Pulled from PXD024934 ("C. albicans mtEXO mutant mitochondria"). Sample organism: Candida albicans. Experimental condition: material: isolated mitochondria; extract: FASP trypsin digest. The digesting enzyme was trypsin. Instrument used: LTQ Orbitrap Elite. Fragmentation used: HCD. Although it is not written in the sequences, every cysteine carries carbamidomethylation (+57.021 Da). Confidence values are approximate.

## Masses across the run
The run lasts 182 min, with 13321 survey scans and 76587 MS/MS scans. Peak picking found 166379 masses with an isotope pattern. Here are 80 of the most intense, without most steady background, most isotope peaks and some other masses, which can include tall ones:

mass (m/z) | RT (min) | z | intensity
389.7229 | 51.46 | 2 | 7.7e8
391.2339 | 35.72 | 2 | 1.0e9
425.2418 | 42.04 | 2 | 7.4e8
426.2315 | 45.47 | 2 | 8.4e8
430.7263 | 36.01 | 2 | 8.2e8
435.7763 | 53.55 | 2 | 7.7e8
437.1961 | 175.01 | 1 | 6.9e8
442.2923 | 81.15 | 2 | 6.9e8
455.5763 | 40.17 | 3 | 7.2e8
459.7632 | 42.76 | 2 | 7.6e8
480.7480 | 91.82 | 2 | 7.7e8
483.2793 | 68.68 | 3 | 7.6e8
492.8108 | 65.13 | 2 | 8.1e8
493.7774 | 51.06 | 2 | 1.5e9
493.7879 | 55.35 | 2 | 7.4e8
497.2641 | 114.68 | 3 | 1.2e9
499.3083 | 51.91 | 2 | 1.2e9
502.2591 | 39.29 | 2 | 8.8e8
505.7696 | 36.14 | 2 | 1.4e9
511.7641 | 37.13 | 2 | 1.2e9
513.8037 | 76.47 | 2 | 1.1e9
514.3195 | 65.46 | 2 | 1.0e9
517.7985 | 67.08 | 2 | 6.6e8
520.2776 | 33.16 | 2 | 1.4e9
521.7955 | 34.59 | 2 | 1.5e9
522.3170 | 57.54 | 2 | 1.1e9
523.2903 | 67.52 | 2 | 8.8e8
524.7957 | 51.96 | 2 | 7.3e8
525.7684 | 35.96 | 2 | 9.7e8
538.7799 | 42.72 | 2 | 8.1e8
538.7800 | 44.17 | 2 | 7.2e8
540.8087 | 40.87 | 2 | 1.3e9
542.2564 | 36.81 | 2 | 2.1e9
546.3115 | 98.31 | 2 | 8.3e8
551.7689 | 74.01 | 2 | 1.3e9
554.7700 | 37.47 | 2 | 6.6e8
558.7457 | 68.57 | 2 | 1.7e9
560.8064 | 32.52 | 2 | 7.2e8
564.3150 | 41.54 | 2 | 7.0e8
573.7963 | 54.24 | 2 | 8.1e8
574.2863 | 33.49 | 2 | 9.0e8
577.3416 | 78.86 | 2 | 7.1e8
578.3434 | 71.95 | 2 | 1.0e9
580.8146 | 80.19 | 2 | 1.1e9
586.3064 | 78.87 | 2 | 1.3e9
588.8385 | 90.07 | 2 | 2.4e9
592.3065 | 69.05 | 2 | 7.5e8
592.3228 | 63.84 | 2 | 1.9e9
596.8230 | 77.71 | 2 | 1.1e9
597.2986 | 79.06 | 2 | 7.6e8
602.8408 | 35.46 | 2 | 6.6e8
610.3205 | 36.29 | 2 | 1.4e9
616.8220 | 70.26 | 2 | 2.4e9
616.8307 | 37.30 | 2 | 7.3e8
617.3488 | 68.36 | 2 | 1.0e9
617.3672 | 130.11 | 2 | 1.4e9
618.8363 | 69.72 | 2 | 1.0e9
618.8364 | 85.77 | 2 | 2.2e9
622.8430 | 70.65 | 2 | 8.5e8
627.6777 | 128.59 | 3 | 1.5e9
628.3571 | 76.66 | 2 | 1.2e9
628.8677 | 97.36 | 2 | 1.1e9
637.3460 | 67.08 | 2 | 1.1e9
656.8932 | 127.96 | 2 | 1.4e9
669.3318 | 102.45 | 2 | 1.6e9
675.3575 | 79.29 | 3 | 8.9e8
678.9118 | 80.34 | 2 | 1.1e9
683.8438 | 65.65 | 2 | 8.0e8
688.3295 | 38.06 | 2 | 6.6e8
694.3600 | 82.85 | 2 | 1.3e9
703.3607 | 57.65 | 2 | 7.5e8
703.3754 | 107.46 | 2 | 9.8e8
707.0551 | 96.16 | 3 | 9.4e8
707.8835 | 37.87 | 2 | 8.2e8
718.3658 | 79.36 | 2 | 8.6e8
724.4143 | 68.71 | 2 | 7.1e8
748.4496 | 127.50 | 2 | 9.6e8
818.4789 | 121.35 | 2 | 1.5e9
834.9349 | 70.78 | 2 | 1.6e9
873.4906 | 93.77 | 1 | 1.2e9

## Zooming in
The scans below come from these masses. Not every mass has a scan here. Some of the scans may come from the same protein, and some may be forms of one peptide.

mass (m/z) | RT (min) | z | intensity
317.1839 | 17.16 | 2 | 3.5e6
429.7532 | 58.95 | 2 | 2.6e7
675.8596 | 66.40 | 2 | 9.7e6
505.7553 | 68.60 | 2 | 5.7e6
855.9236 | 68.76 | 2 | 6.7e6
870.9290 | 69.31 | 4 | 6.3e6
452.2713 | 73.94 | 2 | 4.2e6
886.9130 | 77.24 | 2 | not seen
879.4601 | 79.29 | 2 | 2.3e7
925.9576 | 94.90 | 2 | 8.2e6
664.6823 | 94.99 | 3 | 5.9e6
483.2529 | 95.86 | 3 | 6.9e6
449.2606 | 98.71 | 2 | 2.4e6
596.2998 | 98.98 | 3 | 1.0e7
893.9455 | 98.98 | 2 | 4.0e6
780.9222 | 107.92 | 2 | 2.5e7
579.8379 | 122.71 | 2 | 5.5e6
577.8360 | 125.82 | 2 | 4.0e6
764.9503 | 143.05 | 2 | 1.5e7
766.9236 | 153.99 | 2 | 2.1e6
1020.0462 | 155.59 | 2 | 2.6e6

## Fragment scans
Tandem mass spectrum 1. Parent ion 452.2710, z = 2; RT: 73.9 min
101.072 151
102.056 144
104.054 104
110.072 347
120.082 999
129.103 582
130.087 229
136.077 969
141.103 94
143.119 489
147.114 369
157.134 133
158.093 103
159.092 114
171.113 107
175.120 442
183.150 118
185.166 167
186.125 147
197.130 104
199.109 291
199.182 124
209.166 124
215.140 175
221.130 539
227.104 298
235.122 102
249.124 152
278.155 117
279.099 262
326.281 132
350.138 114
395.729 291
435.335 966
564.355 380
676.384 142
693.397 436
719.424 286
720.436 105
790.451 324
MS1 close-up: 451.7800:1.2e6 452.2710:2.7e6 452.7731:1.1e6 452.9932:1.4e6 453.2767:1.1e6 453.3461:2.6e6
Fragment ions: 175.120 y1 +R, 564.355 y4 +IYI, 693.397 y5 +E, 790.451 y6 +P, 395.729 y6^2, 158.093 y1-17, 183.150 a2, 102.056 immonium E, 136.077 immonium Y
What it could be:
  IPEIYIR: 98%
From: LSM complex subunit LSM4 (LSM4, A0A1D8PR50)

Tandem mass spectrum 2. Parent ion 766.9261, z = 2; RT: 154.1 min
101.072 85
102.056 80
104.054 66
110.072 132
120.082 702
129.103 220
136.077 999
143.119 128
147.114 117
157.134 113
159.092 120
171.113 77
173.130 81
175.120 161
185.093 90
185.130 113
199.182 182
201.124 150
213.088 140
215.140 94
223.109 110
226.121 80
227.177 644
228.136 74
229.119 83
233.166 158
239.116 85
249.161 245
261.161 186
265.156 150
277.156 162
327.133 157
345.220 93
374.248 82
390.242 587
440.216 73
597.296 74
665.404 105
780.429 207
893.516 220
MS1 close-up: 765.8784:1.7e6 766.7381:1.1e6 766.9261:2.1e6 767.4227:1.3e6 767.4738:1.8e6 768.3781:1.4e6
Fragment ions: 175.120 y1 +R, 665.404 y5, 780.429 y6 +D, 893.516 y7 +I, 201.124 b2 +IS, 173.130 a2, 327.133 int(PDN), 440.216 int(PDNL), 136.077 immonium Y
What it could be:
  ISPDNLIDILTYR: 90%
From: AMP-dependent synthetase/ligase domain-containing protein (CAALFM_C603430CA, Q5A8P6)

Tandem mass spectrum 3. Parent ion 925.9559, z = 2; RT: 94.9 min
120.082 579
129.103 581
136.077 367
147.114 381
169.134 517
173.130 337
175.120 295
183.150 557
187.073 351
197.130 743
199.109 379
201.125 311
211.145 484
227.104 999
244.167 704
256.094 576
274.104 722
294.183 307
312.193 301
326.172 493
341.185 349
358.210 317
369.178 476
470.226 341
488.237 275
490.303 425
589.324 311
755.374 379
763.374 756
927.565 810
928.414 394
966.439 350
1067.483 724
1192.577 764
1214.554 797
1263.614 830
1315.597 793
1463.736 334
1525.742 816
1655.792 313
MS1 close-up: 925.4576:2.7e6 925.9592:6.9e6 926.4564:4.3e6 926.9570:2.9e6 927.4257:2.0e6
Fragment ions: 175.120 y1 +R, 490.303 y4 +LTT, 966.439 y8, 1067.483 y9 +T, 1214.554 y10 +F, 1315.597 y11 +T, 1525.742 y13 +PL, 763.374 y13^2, 197.130 b2 +VP, 326.172 b3 +E, 169.134 a2, 294.183 int(PLT-18), 312.193 int(PLT), 120.082 immonium F
What it could be:
  VPEPLTFTNCSDLTTR: 99%
From: STAS domain-containing protein (CAALFM_C604550CA, Q59RH2)

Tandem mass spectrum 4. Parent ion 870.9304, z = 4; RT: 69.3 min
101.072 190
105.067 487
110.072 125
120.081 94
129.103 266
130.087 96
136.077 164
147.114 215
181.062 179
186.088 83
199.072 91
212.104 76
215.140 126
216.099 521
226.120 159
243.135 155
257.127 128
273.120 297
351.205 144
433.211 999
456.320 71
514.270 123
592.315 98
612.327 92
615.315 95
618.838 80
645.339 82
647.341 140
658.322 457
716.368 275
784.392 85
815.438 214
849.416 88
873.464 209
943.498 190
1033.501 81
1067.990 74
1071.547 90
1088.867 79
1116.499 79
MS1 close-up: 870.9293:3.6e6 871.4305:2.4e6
Fragment ions: 147.114 y1 +K, 351.205 y3 +GF, 514.270 y4 +Y, 615.315 y5 +T, 716.368 y6 +T, 815.438 y7 +V, 943.498 y8 +Q, 1071.547 y9 +Q, 849.416 y15^2, 1088.867 y29^3, 216.099 b2 +SQ, 273.120 b3 +G, 129.103 y1-18, 130.087 y1-17, 199.072 b2-17, 186.088 int(QG), 212.104 int(PN), 226.120 int(PQ), 257.127 int(QQ), 101.072 immonium Q, 110.072 immonium H, 120.081 immonium F, 136.077 immonium Y
What it could be:
  SQGLSPNLIHSHPHNYPQGSQEQQVTTYGFK as its M+1 isotope: 70%
  SQGLSPNLIHSHPHN(+0.98)YPQGSQEQQVTTYGFK: 10%
  SQGLSPN(+0.98)LIHSHPHNYPQGSQEQQVTTYGFK: 10%
A deamidated peptide is hard to tell from a heavier isotope of the unmodified one.
From: Dolichyl-phosphate-mannose--protein mannosyltransferase 6 (PMT6, Q5A688)

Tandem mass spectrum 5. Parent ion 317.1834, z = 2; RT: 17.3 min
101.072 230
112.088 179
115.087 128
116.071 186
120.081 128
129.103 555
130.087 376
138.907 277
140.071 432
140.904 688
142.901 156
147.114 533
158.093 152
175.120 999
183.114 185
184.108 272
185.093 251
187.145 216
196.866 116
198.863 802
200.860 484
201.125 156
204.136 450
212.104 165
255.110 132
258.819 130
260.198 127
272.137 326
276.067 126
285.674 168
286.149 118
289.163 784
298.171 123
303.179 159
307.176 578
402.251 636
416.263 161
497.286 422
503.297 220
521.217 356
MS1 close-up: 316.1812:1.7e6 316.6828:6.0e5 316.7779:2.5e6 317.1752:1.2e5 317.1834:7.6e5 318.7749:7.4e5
Fragment ions: nothing assigned
What it could be: no peptide assigned

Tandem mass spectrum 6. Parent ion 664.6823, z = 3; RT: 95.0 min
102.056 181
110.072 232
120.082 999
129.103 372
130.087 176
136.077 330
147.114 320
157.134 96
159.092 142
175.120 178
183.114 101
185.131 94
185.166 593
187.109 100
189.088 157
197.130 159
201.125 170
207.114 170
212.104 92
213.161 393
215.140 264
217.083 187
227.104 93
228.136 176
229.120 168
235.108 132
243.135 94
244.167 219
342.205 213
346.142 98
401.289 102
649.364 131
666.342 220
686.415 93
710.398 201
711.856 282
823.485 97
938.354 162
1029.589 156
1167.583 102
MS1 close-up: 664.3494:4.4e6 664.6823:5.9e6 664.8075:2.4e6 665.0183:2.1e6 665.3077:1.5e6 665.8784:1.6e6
Fragment ions: 175.120 y1 +R, 401.289 y3 +LL, 710.398 y6 +GHD, 823.485 y7 +I, 1167.583 y10 +NDD, 711.856 y13^2 +PSA, 213.161 b2 +IV, 342.205 b3 +E, 649.364 b6-17, 185.166 a2, 102.056 immonium E, 110.072 immonium H
What it could be:
  IVEINPSANDDIGHDLLR as its M+1 isotope: 90%
From: AMP-dependent synthetase/ligase domain-containing protein (CAALFM_C603430CA, Q5A8P6)

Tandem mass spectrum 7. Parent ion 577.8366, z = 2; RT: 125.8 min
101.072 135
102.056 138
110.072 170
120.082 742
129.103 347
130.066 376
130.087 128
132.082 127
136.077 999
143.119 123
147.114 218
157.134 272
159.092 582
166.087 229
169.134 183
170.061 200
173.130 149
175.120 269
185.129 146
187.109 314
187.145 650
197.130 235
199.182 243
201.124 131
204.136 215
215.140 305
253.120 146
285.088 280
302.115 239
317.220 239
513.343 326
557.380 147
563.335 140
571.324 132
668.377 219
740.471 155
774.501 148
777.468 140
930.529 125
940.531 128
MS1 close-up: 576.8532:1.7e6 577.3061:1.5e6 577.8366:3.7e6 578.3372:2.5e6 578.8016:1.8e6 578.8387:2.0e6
Fragment ions: 147.114 y1 +K, 204.136 y2 +G, 317.220 y3 +I, 513.343 y5 +PV, 740.471 y8 +GGL, 302.115 b2 +WD, 129.103 y1-18, 130.087 y1-17, 187.109 y2-17, 159.092 immonium W
What it could be:
  WDLGGLPVIGK: 99%
From: STAS domain-containing protein (CAALFM_C604550CA, Q59RH2)

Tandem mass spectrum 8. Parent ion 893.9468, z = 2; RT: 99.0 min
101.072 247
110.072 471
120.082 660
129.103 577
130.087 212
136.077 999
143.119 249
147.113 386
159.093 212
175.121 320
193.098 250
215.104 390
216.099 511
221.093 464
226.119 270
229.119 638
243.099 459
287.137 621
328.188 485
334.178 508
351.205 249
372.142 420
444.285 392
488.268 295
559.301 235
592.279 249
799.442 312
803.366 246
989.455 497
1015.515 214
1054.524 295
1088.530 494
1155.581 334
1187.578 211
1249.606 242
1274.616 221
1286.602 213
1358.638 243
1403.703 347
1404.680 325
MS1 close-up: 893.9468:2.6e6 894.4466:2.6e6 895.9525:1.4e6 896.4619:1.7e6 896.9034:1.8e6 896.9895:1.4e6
Fragment ions: 147.113 y1 +K, 351.205 y3 +FG, 488.268 y4 +H, 559.301 y5 +A, 803.366 y7 +DE, 989.455 y8 +W, 1088.530 y9 +V, 1187.578 y10 +V, 1274.616 y11 +S, 229.119 b2 +ID, 328.188 b3 +V, 129.103 y1-18, 130.087 y1-17, 334.178 y3-17, 215.104 int(DV), 110.072 immonium H, 120.082 immonium F, 159.093 immonium W
What it could be:
  IDVANSVVWDEAHFGK: 99%
From: Dolichyl-phosphate-mannose--protein mannosyltransferase 6 (PMT6, Q5A688)

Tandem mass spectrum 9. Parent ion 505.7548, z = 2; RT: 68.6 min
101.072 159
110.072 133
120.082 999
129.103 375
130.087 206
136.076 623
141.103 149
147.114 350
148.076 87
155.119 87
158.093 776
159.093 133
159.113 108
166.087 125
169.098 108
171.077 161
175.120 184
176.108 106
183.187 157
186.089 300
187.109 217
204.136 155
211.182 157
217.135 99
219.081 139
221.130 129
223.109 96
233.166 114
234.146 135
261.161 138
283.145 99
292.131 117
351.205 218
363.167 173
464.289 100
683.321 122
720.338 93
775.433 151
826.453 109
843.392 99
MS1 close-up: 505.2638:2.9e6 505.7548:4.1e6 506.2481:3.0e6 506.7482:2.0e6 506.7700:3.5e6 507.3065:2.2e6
Fragment ions: 147.114 y1 +K, 683.321 y5, 129.103 y1-18, 130.087 y1-17, 187.109 a2, 101.072 immonium Q, 120.082 immonium F
What it could be:
  VDITQCFK: 90%
From: rRNA biogenesis protein RRP5 (CAALFM_C202540WA, A0A1D8PGR5)

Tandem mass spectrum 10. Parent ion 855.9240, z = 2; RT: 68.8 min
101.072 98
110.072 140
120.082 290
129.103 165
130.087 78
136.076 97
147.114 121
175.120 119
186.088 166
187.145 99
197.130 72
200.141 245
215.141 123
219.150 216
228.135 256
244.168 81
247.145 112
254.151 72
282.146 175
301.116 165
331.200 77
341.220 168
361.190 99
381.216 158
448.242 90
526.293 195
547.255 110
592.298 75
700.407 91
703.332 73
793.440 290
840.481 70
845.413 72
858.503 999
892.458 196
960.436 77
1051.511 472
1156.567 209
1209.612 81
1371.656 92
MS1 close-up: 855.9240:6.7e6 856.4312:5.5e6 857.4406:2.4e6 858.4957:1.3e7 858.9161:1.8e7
Fragment ions: 147.114 y1 +K, 592.298 y5, 1051.511 y9, 247.145 b2 +FV, 361.190 b3 +N, 547.255 b5 +AD, 129.103 y1-18, 130.087 y1-17, 703.332 y6-17, 219.150 a2, 301.116 int(NAD), 101.072 immonium Q, 120.082 immonium F, 136.076 immonium Y
What it could be:
  FVNADIPAYQTSQEK: 90%
From: STAS domain-containing protein (CAALFM_C604550CA, Q59RH2)
Probable second peptide in the scan: NLITNPVDAAGNSNPSK (2+, m/z 856.44): 228.135 b2, 331.200 y3, 341.220 b3, 845.413 y9, 1156.567 y12, 1371.656 y14

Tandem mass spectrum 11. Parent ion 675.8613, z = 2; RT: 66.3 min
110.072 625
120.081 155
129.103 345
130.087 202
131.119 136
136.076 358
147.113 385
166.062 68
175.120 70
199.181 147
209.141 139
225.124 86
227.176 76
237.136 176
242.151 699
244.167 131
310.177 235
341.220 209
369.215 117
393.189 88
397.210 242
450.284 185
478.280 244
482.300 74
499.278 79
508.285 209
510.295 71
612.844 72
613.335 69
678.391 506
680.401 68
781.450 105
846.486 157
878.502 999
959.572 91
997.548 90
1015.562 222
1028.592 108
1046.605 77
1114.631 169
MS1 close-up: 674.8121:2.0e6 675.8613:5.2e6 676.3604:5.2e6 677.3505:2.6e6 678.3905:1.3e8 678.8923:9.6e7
Fragment ions: nothing assigned
What it could be: no peptide assigned

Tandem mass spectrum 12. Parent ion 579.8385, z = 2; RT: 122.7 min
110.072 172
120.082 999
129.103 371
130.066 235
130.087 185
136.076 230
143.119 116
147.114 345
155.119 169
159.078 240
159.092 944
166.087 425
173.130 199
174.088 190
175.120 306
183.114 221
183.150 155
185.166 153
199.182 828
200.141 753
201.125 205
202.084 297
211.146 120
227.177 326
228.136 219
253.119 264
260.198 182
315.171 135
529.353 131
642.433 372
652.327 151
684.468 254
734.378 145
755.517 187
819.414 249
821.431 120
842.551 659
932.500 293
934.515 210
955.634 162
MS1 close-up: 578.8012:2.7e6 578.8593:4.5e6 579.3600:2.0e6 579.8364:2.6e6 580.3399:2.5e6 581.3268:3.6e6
Fragment ions: 147.114 y1 +K, 260.198 y2 +L, 819.414 y7, 932.500 y8 +I, 227.177 b2 +LL, 129.103 y1-18, 130.087 y1-17, 199.182 a2
What it could be:
  LLIDDLTDLK: 90%
From: STAS domain-containing protein (CAALFM_C604550CA, Q59RH2)
Probable second peptide in the scan: NSLSIIQLIR (2+, m/z 578.86): 175.120 y1, 202.084 b2, 642.433 y5, 755.517 y6, 842.551 y7, 955.634 y8

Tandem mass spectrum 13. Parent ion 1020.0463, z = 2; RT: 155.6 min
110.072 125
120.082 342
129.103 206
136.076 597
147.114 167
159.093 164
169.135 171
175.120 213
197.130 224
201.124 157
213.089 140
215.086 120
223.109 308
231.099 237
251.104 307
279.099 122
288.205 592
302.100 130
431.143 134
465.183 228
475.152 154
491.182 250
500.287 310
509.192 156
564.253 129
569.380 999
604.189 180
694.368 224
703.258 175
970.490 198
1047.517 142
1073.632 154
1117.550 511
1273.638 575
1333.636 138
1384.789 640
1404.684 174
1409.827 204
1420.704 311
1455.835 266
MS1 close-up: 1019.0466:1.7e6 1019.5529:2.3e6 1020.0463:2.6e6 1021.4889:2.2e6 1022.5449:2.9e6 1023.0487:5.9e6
Fragment ions: 175.120 y1 +R, 288.205 y2 +L, 569.380 y5 +PIA, 1073.632 y9, 1384.789 y12 +PVD, 1455.835 y13 +A, 251.104 b2 +SY, 465.183 b4-18, 564.253 b5-18, 223.109 a2, 169.135 int(PV-28), 197.130 int(PV), 201.124 int(TV), 213.089 int(DP), 136.076 immonium Y
What it could be:
  SYMTVAPVDLYLDPIALR as its M+2 isotope: 90%
From: AMP-dependent synthetase/ligase domain-containing protein (CAALFM_C603430CA, Q5A8P6)

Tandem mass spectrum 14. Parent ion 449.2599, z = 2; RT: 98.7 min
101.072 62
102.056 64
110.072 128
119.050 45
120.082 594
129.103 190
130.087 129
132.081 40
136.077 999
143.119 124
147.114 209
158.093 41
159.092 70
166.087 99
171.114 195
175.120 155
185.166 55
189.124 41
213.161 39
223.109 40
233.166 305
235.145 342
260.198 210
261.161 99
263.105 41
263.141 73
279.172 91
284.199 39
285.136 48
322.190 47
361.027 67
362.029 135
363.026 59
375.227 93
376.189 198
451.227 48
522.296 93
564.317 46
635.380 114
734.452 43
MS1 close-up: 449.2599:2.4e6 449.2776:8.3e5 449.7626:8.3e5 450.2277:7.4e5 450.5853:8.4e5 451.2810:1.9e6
Fragment ions: 147.114 y1 +K, 260.198 y2 +L, 375.227 y3 +D, 522.296 y4 +F, 635.380 y5 +I, 734.452 y6 +V, 263.141 b2 +YV, 129.103 y1-18, 130.087 y1-17, 235.145 a2, 185.166 int(VI-28), 213.161 int(VI), 233.166 int(IF-28), 261.161 int(IF), 263.105 int(FD), 376.189 int(IFD), 120.082 immonium F, 136.077 immonium Y
What it could be:
  YVIFDLK: 99%
From: STAS domain-containing protein (CAALFM_C604550CA, Q59RH2)

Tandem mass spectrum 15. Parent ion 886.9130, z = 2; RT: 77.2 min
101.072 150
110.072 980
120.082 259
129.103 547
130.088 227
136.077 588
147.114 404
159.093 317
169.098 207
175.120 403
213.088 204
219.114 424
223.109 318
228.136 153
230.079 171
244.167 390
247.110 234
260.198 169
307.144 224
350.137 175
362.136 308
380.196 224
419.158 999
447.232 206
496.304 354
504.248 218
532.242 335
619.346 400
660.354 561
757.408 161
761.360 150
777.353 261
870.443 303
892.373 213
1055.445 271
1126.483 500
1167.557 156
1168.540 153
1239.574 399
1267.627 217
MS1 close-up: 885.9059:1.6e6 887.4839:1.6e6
Fragment ions: 147.114 y1 +K, 307.144 y2 +C, 1167.557 y10, 761.360 y13^2 +PAW, 129.103 y1-18, 130.088 y1-17, 223.109 a2, 101.072 immonium Q, 136.077 immonium Y, 159.093 immonium W
What it could be:
  SYPAWGYQQGEVVCK as its M+1 isotope: 55%
From: Dolichyl-phosphate-mannose--protein mannosyltransferase 6 (PMT6, Q5A688), if the peptide is right

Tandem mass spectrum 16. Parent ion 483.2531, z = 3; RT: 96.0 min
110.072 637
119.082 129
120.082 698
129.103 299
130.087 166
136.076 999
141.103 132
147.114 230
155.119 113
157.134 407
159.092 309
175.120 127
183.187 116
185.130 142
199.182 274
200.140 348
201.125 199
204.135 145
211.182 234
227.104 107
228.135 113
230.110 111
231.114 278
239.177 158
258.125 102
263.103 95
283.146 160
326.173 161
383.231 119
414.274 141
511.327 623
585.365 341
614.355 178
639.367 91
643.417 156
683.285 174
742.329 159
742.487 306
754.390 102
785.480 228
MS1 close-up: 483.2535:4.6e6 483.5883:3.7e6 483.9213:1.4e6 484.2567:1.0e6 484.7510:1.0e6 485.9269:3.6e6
Fragment ions: 147.114 y1 +K, 204.135 y2 +G, 414.274 y4 +PL, 511.327 y5 +P, 129.103 y1-18, 130.087 y1-17, 258.125 b2-18, 683.285 b5-18, 263.103 int(FD), 110.072 immonium H, 120.082 immonium F, 136.076 immonium Y
What it could be:
  QFYFDVHPPLGK: 90%
From: Dolichyl-phosphate-mannose--protein mannosyltransferase 6 (PMT6, Q5A688)

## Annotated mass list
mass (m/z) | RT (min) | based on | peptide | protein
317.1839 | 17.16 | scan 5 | unassigned | -
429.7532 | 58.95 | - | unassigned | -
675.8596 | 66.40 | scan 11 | unassigned | -
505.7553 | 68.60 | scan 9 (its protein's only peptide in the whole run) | VDITQCFK | rRNA biogenesis protein RRP5 (A0A1D8PGR5) (rests on one peptide)
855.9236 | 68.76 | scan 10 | FVNADIPAYQTSQEK | STAS domain-containing protein (Q59RH2)
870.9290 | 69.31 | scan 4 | SQGLSPNLIHSHPHNYPQGSQEQQVTTYGFK as its M+1 isotope (uncertain) | PMT6
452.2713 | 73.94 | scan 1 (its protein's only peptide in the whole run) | IPEIYIR | LSM4 (rests on one peptide)
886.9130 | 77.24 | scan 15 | SYPAWGYQQGEVVCK as its M+1 isotope (uncertain) | PMT6, if the peptide is right
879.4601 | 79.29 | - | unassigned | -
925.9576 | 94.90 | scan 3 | VPEPLTFTNCSDLTTR | STAS domain-containing protein (Q59RH2)
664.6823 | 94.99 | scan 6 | IVEINPSANDDIGHDLLR as its M+1 isotope | AMP-dependent synthetase/ligase domain-containing protein (Q5A8P6)
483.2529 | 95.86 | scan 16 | QFYFDVHPPLGK | PMT6
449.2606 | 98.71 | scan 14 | YVIFDLK | STAS domain-containing protein (Q59RH2)
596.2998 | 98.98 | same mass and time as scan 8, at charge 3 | IDVANSVVWDEAHFGK | PMT6
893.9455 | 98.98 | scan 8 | IDVANSVVWDEAHFGK | PMT6
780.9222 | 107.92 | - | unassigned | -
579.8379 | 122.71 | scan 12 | LLIDDLTDLK | STAS domain-containing protein (Q59RH2)
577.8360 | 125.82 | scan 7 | WDLGGLPVIGK | STAS domain-containing protein (Q59RH2)
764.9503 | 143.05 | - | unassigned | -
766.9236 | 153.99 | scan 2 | ISPDNLIDILTYR | AMP-dependent synthetase/ligase domain-containing protein (Q5A8P6)
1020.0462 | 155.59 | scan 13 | SYMTVAPVDLYLDPIALR as its M+2 isotope | AMP-dependent synthetase/ligase domain-containing protein (Q5A8P6)

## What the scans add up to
- Scans 2, 6 and 13: 3 peptides of AMP-dependent synthetase/ligase domain-containing protein (CAALFM_C603430CA, Q5A8P6). These scans cover residues 151-163, 565-582 and 1248-1265 of its 1600 residues.
- Scans 3, 7, 10, 12 and 14: 5 peptides of STAS domain-containing protein (CAALFM_C604550CA, Q59RH2). These scans cover residues 326-336, 542-556, 589-604, 631-637 and 687-696 of its 757 residues.
- Scans 4, 8 and 16: 3 peptides of Dolichyl-phosphate-mannose--protein mannosyltransferase 6 (PMT6, Q5A688). These scans cover residues 110-125, 134-145 and 396-426 of its 832 residues. Scan 15 may belong here too.